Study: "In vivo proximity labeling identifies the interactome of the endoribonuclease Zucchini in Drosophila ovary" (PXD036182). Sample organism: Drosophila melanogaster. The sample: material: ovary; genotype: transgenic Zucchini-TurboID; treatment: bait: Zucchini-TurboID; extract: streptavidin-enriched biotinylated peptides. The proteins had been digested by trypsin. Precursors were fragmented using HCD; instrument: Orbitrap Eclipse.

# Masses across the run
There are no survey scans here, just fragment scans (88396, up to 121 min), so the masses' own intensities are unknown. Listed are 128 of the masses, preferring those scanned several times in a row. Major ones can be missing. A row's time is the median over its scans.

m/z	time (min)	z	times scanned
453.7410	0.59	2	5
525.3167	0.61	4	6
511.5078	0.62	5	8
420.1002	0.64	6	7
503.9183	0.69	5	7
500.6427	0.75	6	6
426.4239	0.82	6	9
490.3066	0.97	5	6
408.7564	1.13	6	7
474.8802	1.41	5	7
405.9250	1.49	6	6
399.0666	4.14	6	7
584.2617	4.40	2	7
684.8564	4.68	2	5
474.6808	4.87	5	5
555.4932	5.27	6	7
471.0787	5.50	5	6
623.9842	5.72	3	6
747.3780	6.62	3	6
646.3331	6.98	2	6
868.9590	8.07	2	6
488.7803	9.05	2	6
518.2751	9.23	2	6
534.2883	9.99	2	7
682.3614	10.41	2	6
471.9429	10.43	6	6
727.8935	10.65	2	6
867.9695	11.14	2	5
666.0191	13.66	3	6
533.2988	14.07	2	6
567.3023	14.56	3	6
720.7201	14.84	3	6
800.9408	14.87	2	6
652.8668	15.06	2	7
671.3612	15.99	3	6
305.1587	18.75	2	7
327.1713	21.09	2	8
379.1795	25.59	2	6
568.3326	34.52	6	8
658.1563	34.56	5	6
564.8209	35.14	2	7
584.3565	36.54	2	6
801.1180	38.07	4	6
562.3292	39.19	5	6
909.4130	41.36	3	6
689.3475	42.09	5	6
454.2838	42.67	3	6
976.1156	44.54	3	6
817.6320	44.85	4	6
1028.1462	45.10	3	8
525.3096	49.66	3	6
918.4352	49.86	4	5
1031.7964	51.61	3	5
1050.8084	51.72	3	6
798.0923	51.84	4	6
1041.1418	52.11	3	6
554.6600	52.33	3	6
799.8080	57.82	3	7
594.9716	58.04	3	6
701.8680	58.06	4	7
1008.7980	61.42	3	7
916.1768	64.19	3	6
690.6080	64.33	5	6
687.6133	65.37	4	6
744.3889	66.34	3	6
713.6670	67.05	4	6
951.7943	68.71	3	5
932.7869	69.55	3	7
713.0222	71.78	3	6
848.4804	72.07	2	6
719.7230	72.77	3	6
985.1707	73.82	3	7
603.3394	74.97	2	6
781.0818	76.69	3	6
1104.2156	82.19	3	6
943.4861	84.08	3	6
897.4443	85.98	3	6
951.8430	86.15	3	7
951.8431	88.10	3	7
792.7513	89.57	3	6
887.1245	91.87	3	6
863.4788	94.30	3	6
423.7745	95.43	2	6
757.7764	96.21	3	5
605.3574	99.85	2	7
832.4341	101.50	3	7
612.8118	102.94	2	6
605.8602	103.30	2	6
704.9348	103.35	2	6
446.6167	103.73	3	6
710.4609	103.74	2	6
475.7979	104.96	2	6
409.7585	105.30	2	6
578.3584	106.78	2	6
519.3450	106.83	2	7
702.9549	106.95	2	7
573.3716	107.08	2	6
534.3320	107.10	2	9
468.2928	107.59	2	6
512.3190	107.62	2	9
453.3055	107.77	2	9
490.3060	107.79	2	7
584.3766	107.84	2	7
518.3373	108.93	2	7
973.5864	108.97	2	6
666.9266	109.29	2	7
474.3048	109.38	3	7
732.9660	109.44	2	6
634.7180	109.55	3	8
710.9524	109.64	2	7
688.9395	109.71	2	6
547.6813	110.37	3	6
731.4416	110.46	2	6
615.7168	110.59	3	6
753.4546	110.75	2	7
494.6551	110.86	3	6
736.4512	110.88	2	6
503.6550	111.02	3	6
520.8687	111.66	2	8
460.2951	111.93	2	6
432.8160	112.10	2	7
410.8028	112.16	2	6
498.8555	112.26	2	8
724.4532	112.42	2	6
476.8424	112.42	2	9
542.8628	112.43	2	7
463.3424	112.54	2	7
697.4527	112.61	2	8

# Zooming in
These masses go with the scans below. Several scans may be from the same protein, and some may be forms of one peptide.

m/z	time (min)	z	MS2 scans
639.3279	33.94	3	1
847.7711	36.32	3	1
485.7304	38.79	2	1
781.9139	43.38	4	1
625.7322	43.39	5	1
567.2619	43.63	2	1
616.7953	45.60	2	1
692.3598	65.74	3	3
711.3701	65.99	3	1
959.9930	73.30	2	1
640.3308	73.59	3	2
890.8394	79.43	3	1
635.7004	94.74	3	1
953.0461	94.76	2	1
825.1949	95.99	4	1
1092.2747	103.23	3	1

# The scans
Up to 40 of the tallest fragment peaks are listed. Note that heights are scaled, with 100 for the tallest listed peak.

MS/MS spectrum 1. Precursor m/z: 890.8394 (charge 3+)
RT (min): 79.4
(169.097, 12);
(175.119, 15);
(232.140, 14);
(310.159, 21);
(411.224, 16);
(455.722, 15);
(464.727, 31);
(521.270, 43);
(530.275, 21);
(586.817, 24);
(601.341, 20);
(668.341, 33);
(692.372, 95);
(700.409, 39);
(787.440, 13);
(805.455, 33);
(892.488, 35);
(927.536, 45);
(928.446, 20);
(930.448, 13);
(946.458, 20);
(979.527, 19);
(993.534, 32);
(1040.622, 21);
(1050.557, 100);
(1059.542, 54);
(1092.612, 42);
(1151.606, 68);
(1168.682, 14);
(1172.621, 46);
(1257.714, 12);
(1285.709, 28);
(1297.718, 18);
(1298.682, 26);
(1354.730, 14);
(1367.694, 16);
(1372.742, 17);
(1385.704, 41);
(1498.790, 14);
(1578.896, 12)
Candidate sequences: {"LAEK[Biotin]PTIIPALEQLNIVQAAVGR": "moderate"}
Fragment annotation: [(175.119, "y1"), (232.140, "y2"), (601.341, "y6"), (700.409, "y7"), (927.536, "y9"), (1040.622, "y10"), (1168.682, "y11"), (1297.718, "y12"), (1578.896, "y15"), (668.341, "b4"), (979.527, "b7"), (1092.612, "b8"), (586.817, "b9-NH3 2+"), (411.224, "PALE internal")]

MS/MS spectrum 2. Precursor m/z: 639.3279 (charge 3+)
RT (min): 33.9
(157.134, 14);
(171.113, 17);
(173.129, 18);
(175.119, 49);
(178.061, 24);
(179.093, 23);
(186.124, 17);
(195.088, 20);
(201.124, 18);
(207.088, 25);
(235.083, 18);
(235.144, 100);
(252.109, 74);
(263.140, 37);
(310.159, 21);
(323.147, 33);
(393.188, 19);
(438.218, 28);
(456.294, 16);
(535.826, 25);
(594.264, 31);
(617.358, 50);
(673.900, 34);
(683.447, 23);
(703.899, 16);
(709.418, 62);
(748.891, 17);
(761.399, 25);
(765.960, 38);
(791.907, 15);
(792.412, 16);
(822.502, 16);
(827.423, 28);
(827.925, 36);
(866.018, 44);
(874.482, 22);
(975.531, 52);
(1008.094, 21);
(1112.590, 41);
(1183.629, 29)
Candidate sequences: {"YVASGPSAAHTILINMDR": "strong"}
Fragment annotation: [(175.119, "y1"), (761.399, "y6"), (874.482, "y7"), (975.531, "y8"), (1112.590, "y9"), (1183.629, "y10"), (791.907, "y15 2+"), (827.423, "y16 2+"), (263.140, "b2"), (235.144, "a2"), (792.412, "y15 2+ isotope"), (827.925, "y16 2+ isotope")]

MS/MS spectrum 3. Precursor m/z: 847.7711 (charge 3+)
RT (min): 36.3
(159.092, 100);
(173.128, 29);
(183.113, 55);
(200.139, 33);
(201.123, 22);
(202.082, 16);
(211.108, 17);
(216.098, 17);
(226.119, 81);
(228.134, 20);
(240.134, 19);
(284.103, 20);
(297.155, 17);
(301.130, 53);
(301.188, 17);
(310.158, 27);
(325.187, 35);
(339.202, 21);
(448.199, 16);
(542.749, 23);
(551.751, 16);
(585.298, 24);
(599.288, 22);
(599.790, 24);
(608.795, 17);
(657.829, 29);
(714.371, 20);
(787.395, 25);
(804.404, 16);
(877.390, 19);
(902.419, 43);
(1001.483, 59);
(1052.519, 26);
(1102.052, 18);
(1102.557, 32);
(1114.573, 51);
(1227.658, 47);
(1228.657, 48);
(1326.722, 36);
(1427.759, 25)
Candidate sequences: {"IPQVTMGYSHTVLLVDTTHEATK": "strong"}
Fragment annotation: [(585.298, "y5"), (787.395, "y7"), (902.419, "y8"), (1001.483, "y9"), (1114.573, "y10"), (1227.658, "y11"), (1326.722, "y12"), (1052.519, "y19 2+"), (1102.052, "y20 2+"), (339.202, "b3"), (657.829, "b12 2+"), (714.371, "b13 2+"), (301.188, "y3-H2O"), (599.288, "b11-H2O 2+"), (325.187, "PQV internal"), (599.790, "b11-H2O 2+ isotope"), (1102.557, "y20 2+ isotope"), (1228.657, "y11 isotope")]

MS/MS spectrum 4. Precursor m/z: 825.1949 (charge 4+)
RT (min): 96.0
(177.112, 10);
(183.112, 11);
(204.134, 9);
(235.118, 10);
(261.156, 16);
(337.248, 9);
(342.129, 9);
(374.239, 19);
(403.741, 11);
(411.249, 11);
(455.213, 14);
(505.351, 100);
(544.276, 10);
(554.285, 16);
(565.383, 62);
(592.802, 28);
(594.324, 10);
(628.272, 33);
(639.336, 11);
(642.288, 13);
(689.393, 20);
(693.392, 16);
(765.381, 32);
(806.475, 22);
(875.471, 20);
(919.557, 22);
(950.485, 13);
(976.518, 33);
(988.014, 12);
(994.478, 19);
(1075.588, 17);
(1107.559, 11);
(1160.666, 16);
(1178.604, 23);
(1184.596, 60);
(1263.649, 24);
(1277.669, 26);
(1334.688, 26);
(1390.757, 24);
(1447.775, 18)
Candidate sequences: {"LPEDLLATLEKTPGQMLIAGMVTWDLTGKR": "strong"}
Fragment annotation: [(689.393, "y6"), (875.471, "y7"), (976.518, "y8"), (1075.588, "y9"), (1263.649, "y11"), (1334.688, "y12"), (1447.775, "y13"), (455.213, "b4")]

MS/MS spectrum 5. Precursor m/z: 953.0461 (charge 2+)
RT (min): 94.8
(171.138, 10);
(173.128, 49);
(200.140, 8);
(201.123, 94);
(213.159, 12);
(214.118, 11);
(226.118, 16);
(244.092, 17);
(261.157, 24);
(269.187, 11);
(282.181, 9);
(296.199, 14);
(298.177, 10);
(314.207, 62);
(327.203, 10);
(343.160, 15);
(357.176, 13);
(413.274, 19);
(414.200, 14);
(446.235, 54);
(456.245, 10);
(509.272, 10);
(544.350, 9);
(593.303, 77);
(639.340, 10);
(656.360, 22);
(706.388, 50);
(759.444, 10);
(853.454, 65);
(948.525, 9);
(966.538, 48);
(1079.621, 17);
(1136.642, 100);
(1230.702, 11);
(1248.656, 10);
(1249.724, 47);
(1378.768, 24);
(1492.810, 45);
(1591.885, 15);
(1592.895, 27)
Candidate sequences: {"SLIVNELGLLFLFGQNK": "very strong"}
Fragment annotation: [(261.157, "y2"), (446.235, "y4"), (593.303, "y5"), (706.388, "y6"), (853.454, "y7"), (966.538, "y8"), (1079.621, "y9"), (1136.642, "y10"), (1249.724, "y11"), (1378.768, "y12"), (1492.810, "y13"), (1591.885, "y14"), (201.123, "b2"), (314.207, "b3"), (413.274, "b4"), (656.360, "b6"), (296.199, "b3-H2O"), (173.128, "a2"), (213.159, "IV internal"), (214.118, "VN internal"), (244.092, "NE internal"), (327.203, "IVN internal"), (343.160, "VNE internal"), (357.176, "NEL internal"), (414.200, "NELG internal"), (456.245, "IVNE internal"), (1592.895, "y14 isotope")]

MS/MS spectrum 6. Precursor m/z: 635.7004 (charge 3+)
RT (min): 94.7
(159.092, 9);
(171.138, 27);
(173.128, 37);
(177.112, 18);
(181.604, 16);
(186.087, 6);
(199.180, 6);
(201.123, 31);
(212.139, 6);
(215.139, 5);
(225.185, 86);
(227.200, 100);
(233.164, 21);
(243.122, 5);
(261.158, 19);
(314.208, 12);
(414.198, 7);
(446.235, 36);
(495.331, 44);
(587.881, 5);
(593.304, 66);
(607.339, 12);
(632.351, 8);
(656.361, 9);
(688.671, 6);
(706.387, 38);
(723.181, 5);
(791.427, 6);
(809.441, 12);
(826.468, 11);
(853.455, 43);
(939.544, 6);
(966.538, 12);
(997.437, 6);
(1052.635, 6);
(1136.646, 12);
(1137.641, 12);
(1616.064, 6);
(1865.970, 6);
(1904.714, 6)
Same neutral mass as scan 5, at another charge and at about the same time. Shared peaks include scan 5's b6, y2, y4, y5, y6, y7, y8 and y10.
Candidate sequences: {"SLIVNELGLLFLFGQNK": "very strong"}
Fragment annotation: [(261.158, "y2"), (446.235, "y4"), (593.304, "y5"), (706.387, "y6"), (853.455, "y7"), (966.538, "y8"), (1136.646, "y10"), (201.123, "b2"), (314.208, "b3"), (656.361, "b6"), (826.468, "b8"), (939.544, "b9"), (1052.635, "b10"), (809.441, "b8-NH3"), (173.128, "a2"), (186.087, "GQ internal"), (414.198, "NELG internal"), (1137.641, "y10 isotope")]

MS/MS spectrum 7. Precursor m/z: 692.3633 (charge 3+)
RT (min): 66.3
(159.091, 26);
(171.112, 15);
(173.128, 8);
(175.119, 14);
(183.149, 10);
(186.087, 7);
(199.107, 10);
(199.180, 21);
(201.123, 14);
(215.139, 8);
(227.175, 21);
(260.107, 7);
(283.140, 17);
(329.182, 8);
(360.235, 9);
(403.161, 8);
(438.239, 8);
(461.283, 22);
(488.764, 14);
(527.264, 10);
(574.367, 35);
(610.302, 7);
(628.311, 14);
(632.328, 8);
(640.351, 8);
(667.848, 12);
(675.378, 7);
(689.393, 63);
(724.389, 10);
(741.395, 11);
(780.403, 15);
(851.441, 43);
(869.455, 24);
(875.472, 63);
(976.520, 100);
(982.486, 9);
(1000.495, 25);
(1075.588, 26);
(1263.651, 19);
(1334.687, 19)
Against scan 4, this peptide measures about 1222.68 Da lighter. The peaks in common include that scan's y6, y7, y8, y9, y11 and y12.
Candidate sequences: {"TPGQMLIAGMVTWDLTGKR": "very strong"}
Fragment annotation: [(175.119, "y1"), (360.235, "y3"), (461.283, "y4"), (574.367, "y5"), (689.393, "y6"), (875.472, "y7"), (438.239, "y7 2+"), (976.520, "y8"), (488.764, "y8 2+"), (1075.588, "y9"), (1263.651, "y11"), (632.328, "y11 2+"), (1334.687, "y12"), (667.848, "y12 2+"), (724.389, "y13 2+"), (199.107, "b2"), (628.311, "b6"), (741.395, "b7"), (869.455, "b9"), (1000.495, "b10"), (610.302, "b6-H2O"), (851.441, "b9-H2O"), (982.486, "b10-H2O"), (171.112, "a2"), (173.128, "VT-CO internal"), (186.087, "GQ internal"), (199.180, "LI-CO internal"), (201.123, "VT internal"), (215.139, "LT internal"), (227.175, "LI internal"), (260.107, "QM internal"), (283.140, "PGQ internal"), (403.161, "TWD internal"), (527.264, "PGQML internal"), (640.351, "PGQMLI internal"), (159.091, "immonium W")]

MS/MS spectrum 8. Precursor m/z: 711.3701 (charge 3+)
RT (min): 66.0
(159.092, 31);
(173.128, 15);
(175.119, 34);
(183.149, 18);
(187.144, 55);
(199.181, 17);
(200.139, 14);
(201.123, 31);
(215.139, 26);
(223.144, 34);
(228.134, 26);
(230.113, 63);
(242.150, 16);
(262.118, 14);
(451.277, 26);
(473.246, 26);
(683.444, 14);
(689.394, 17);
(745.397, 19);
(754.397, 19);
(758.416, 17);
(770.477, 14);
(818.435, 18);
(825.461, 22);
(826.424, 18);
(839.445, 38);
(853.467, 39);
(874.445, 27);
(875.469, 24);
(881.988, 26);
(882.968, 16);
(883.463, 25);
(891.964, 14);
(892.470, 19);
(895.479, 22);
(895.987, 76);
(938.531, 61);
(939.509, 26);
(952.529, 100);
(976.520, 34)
Candidate sequences: {"[Carbamidomethyl]-TPGQMLIAGMVTWDLTGKR": "very weak"}
Fragment annotation: [(175.119, "y1"), (689.394, "y6"), (875.469, "y7"), (976.520, "y8"), (228.134, "a2"), (159.092, "immonium W")]

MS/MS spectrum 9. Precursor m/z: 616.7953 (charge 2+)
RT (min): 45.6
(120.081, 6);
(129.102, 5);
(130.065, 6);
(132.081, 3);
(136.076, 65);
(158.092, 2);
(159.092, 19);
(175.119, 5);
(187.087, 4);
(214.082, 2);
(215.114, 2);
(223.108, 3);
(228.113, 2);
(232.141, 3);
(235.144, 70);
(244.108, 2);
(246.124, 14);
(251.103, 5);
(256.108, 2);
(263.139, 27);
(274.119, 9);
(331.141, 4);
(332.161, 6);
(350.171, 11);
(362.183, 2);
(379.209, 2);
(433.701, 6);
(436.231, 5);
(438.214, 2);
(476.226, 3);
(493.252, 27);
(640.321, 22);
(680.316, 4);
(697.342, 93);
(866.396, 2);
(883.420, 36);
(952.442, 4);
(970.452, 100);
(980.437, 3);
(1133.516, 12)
Candidate sequences: {"VYSWGFGGFGR": "very strong"}
Fragment annotation: [(175.119, "y1"), (232.141, "y2"), (379.209, "y3"), (436.231, "y4"), (493.252, "y5"), (640.321, "y6"), (697.342, "y7"), (883.420, "y8"), (970.452, "y9"), (1133.516, "y10"), (263.139, "b2"), (350.171, "b3"), (158.092, "y1-NH3"), (215.114, "y2-NH3"), (362.183, "y3-NH3"), (476.226, "y5-NH3"), (680.316, "y7-NH3"), (866.396, "y8-NH3"), (433.701, "y8-NH3 2+"), (952.442, "y9-H2O"), (332.161, "b3-H2O"), (235.144, "a2"), (223.108, "YS-CO internal"), (244.108, "WG internal"), (246.124, "SW-CO internal"), (251.103, "YS internal"), (256.108, "SW-H2O internal"), (274.119, "SW internal"), (331.141, "SWG internal"), (120.081, "immonium F"), (136.076, "immonium Y"), (159.092, "immonium W")]

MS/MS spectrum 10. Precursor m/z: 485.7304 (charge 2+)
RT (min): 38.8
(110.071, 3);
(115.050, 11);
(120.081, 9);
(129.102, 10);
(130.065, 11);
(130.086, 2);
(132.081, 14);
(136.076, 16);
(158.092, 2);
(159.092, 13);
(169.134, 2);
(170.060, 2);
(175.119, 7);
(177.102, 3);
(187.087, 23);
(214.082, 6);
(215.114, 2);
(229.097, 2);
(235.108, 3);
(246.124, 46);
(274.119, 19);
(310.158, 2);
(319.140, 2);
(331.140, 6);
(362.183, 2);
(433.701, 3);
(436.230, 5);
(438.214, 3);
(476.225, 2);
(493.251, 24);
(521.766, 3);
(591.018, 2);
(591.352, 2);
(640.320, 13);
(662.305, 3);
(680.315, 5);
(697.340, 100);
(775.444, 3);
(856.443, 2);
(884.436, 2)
Relative to scan 9, this peptide measures about 262.13 Da lighter. Recurring here: scan 9's y1, y4, y5, y6 and y7.
Candidate sequences: {"SWGFGGFGR": "very strong"}
Fragment annotation: [(175.119, "y1"), (436.230, "y4"), (493.251, "y5"), (640.320, "y6"), (697.340, "y7"), (274.119, "b2"), (331.140, "b3"), (158.092, "y1-NH3"), (215.114, "y2-NH3"), (362.183, "y3-NH3"), (476.225, "y5-NH3"), (680.315, "y7-NH3"), (433.701, "y8-NH3 2+"), (246.124, "a2"), (115.050, "GG internal"), (319.140, "GFGG internal"), (120.081, "immonium F"), (159.092, "immonium W")]

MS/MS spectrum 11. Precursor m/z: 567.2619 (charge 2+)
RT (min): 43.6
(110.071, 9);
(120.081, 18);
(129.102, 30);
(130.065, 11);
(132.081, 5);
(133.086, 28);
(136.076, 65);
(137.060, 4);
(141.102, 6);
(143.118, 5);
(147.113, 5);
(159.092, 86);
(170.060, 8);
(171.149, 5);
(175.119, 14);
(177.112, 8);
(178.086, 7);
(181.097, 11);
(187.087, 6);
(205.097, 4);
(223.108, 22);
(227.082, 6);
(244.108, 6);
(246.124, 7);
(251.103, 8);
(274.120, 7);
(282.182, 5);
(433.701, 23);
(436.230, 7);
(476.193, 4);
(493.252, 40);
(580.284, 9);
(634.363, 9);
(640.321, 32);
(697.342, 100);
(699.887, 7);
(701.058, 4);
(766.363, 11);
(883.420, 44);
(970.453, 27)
Against scan 9, this peptide measures about 99.07 Da lighter. Shared peaks include scan 9's y1, y4, y5, y6, y7, y8 and y9. Shifted by that mass: scan 9's b3 to 251.103 (b2 here).
Candidate sequences: {"YSWGFGGFGR": "very strong"}
Fragment annotation: [(175.119, "y1"), (436.230, "y4"), (493.252, "y5"), (640.321, "y6"), (697.342, "y7"), (883.420, "y8"), (970.453, "y9"), (251.103, "b2"), (433.701, "y8-NH3 2+"), (476.193, "b4-H2O"), (223.108, "a2"), (205.097, "GF internal"), (244.108, "WG internal"), (246.124, "SW-CO internal"), (274.120, "SW internal"), (120.081, "immonium F"), (136.076, "immonium Y"), (159.092, "immonium W")]

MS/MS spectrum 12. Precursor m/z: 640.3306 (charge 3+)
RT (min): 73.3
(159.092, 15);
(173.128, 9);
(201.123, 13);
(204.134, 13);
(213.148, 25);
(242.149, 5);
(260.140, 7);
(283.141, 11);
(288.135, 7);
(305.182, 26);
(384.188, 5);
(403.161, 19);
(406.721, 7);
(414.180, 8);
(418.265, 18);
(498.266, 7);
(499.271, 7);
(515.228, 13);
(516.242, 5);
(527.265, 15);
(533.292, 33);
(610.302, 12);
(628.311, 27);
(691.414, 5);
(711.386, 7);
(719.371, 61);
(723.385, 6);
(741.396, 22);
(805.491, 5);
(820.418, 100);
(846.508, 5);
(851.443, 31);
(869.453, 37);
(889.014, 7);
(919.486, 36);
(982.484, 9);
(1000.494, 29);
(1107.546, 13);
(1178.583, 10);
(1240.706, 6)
Compared with scan 7, the neutral mass is about 156.10 Da lighter. The peaks in common include that scan's b6, b7, b9 and b10. Shifted by that mass: that scan's y3 to 204.134 (y2 here), y4 to 305.182 (y3 here), y5 to 418.265 (y4 here), y6 to 533.292 (y5 here), y7 to 719.371 (y6 here).
Candidate sequences: {"TPGQMLIAGMVTWDLTGK": "very strong"}
Fragment annotation: [(204.134, "y2"), (305.182, "y3"), (418.265, "y4"), (533.292, "y5"), (719.371, "y6"), (820.418, "y7"), (919.486, "y8"), (1107.546, "y10"), (1178.583, "y11"), (384.188, "b4"), (515.228, "b5"), (628.311, "b6"), (741.396, "b7"), (869.453, "b9"), (1000.494, "b10"), (201.123, "y4-NH3 2+"), (610.302, "b6-H2O"), (723.385, "b7-H2O"), (851.443, "b9-H2O"), (982.484, "b10-H2O"), (242.149, "IAG internal"), (260.140, "TW-CO internal"), (283.141, "PGQ internal"), (288.135, "TW internal"), (403.161, "TWD internal"), (414.180, "PGQM internal"), (516.242, "TWDL internal"), (527.265, "PGQML internal"), (159.092, "immonium W")]

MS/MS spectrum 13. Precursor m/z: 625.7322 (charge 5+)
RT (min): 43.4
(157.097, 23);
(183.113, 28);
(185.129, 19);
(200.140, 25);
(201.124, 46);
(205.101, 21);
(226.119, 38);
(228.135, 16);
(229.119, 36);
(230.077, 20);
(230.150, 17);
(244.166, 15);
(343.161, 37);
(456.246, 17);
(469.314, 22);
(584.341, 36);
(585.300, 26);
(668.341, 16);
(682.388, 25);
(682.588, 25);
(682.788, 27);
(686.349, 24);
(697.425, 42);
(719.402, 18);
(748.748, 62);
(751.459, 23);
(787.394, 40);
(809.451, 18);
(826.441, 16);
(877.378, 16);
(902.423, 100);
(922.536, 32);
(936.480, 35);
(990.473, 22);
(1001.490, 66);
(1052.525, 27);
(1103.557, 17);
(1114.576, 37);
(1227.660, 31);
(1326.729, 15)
Against scan 3, the neutral mass is about 583.33 Da heavier. Shared peaks include that scan's y5, y7, y8, y9, y10, y11, y12 and y19 2+. Shifted by that mass: scan 3's b3 to 922.536 (b8 here).
Candidate sequences: {"LDNIKIPQVTMGYSHTVLLVDTTHEATK": "very strong"}
Fragment annotation: [(585.300, "y5"), (686.349, "y6"), (787.394, "y7"), (902.423, "y8"), (1001.490, "y9"), (1114.576, "y10"), (1227.660, "y11"), (1326.729, "y12"), (826.441, "y15 2+"), (936.480, "y17 2+"), (668.341, "y18 3+"), (1052.525, "y19 2+"), (229.119, "b2"), (343.161, "b3"), (456.246, "b4"), (584.341, "b5"), (697.425, "b6"), (922.536, "b8"), (230.150, "y2-H2O"), (201.124, "a2"), (200.140, "NI-CO internal"), (226.119, "PQ internal"), (228.135, "NI internal"), (230.077, "DN internal"), (469.314, "NIKI internal")]

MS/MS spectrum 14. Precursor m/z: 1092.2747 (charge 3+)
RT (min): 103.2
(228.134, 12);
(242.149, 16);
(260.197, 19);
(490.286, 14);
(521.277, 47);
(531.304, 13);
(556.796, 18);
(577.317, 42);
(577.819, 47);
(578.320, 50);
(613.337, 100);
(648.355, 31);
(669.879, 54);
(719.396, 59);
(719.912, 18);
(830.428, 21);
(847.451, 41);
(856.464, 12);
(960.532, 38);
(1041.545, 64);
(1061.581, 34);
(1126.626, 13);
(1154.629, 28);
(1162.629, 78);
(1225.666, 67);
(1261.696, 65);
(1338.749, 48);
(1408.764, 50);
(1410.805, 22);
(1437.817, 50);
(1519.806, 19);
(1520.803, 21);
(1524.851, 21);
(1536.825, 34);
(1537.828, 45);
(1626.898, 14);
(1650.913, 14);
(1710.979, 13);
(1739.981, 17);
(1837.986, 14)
Candidate sequences: {"LNFRPEVGQIALVSTIQFVTTLQAASTELK": "very strong"}
Fragment annotation: [(260.197, "y2"), (490.286, "y4"), (577.317, "y5"), (648.355, "y6"), (719.396, "y7"), (847.451, "y8"), (960.532, "y9"), (1061.581, "y10"), (1162.629, "y11"), (1261.696, "y12"), (1408.764, "y13"), (1536.825, "y14"), (1837.986, "y17"), (228.134, "b2"), (531.304, "b4"), (856.464, "b7"), (1041.545, "b9"), (521.277, "b9 2+"), (1154.629, "b10"), (577.819, "b10 2+"), (1225.666, "b11"), (613.337, "b11 2+"), (1338.749, "b12"), (669.879, "b12 2+"), (1437.817, "b13"), (1524.851, "b14"), (830.428, "y8-NH3"), (1519.806, "y14-NH3"), (242.149, "QI internal"), (578.320, "b10 2+ isotope"), (1520.803, "y14-NH3 isotope"), (1537.828, "y14 isotope")]

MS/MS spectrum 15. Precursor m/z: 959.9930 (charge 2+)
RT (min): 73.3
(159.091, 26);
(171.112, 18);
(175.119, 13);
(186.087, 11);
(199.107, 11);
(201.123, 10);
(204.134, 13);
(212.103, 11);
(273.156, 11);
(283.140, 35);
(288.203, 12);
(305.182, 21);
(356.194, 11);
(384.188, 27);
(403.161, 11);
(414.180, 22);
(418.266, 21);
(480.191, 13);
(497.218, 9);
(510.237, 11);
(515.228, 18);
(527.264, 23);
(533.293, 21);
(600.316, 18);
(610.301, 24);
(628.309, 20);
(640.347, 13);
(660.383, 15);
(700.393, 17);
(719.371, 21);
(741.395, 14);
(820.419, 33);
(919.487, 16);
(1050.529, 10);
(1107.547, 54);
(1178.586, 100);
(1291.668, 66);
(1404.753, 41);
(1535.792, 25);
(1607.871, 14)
Same neutral mass as scan 12, at another charge and at about the same time. Recurring here: scan 12's y3, y4, y5, y6, y7, y8, y10 and y11.
Candidate sequences: {"TPGQMLIAGMVTWDLTGK": "very strong"}
Fragment annotation: [(204.134, "y2"), (305.182, "y3"), (418.266, "y4"), (533.293, "y5"), (719.371, "y6"), (820.419, "y7"), (919.487, "y8"), (1050.529, "y9"), (1107.547, "y10"), (1178.586, "y11"), (1291.668, "y12"), (1404.753, "y13"), (1535.792, "y14"), (199.107, "b2"), (384.188, "b4"), (515.228, "b5"), (628.309, "b6"), (741.395, "b7"), (497.218, "b5-H2O"), (610.301, "b6-H2O"), (171.112, "a2"), (356.194, "a4"), (600.316, "a6"), (186.087, "GQ internal"), (201.123, "VT internal"), (283.140, "PGQ internal"), (403.161, "TWD internal"), (414.180, "PGQM internal"), (527.264, "PGQML internal"), (640.347, "PGQMLI internal"), (159.091, "immonium W")]

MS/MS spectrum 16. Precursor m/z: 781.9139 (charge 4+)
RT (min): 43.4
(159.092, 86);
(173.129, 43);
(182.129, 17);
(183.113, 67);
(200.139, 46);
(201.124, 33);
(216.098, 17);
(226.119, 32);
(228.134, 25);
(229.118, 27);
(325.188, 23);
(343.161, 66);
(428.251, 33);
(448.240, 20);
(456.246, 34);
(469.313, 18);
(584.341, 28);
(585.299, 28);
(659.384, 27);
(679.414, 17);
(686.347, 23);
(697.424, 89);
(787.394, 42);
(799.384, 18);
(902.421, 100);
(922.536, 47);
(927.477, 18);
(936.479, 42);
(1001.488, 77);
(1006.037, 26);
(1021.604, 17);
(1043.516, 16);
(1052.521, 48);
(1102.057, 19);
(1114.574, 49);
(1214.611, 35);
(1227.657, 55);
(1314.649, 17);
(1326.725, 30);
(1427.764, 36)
The same neutral mass as scan 13, in a different charge state and at about the same time. The peaks in common include that scan's y7, y8, y9, y10, y11, y12, y17 2+ and y19 2+.
Candidate sequences: {"LDNIKIPQVTMGYSHTVLLVDTTHEATK": "very strong"}
Fragment annotation: [(448.240, "y4"), (585.299, "y5"), (686.347, "y6"), (787.394, "y7"), (902.421, "y8"), (1001.488, "y9"), (1114.574, "y10"), (1227.657, "y11"), (1326.725, "y12"), (1427.764, "y13"), (936.479, "y17 2+"), (1052.521, "y19 2+"), (1102.057, "y20 2+"), (1214.611, "y22 2+"), (229.118, "b2"), (343.161, "b3"), (456.246, "b4"), (584.341, "b5"), (697.424, "b6"), (922.536, "b8"), (1021.604, "b9"), (1006.037, "b18 2+"), (927.477, "y17-H2O 2+"), (1043.516, "y19-H2O 2+"), (679.414, "b6-H2O"), (201.124, "a2"), (428.251, "a4"), (200.139, "NI-CO internal"), (226.119, "PQ internal"), (228.134, "NI internal"), (325.188, "PQV internal"), (469.313, "NIKI internal")]

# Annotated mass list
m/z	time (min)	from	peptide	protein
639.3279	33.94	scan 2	YVASGPSAAHTILINMDR	CG9135 protein (Q9VMI5)
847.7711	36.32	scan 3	IPQVTMGYSHTVLLVDTTHEATK	CG9135 protein (Q9VMI5)
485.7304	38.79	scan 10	SWGFGGFGR	CG9135 protein (Q9VMI5)
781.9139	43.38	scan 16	LDNIKIPQVTMGYSHTVLLVDTTHEATK	CG9135 protein (Q9VMI5)
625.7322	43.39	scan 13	LDNIKIPQVTMGYSHTVLLVDTTHEATK	CG9135 protein (Q9VMI5)
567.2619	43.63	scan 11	YSWGFGGFGR	CG9135 protein (Q9VMI5)
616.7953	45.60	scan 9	VYSWGFGGFGR	CG9135 protein (Q9VMI5)
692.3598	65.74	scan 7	TPGQMLIAGMVTWDLTGKR	CG9135 protein (Q9VMI5)
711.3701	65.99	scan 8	[Carbamidomethyl]-TPGQMLIAGMVTWDLTGKR (only a guess)	CG9135 protein (Q9VMI5), if the peptide is right
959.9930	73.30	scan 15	TPGQMLIAGMVTWDLTGK	CG9135 protein (Q9VMI5)
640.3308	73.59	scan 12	TPGQMLIAGMVTWDLTGK	CG9135 protein (Q9VMI5)
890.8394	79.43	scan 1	LAEK[Biotin]PTIIPALEQLNIVQAAVGR (uncertain)	CG9135 protein (Q9VMI5), if the peptide is right
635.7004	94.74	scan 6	SLIVNELGLLFLFGQNK	CG9135 protein (Q9VMI5)
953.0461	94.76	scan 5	SLIVNELGLLFLFGQNK	CG9135 protein (Q9VMI5)
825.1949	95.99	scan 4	LPEDLLATLEKTPGQMLIAGMVTWDLTGKR	CG9135 protein (Q9VMI5)
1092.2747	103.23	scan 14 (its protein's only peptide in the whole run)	LNFRPEVGQIALVSTIQFVTTLQAASTELK	Dph1 (rests on one peptide)

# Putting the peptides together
- Scans 2, 3, 4, 5, 6, 7, 9, 10, 11, 12, 13, 15 and 16: 10 peptides of CG9135 protein (Dmel\CG9135, Q9VMI5). These scans cover residues 64-93, 118-135, 318-328, 363-379 and 447-474 of its 487 residues. Scans 1 and 8 may belong here too.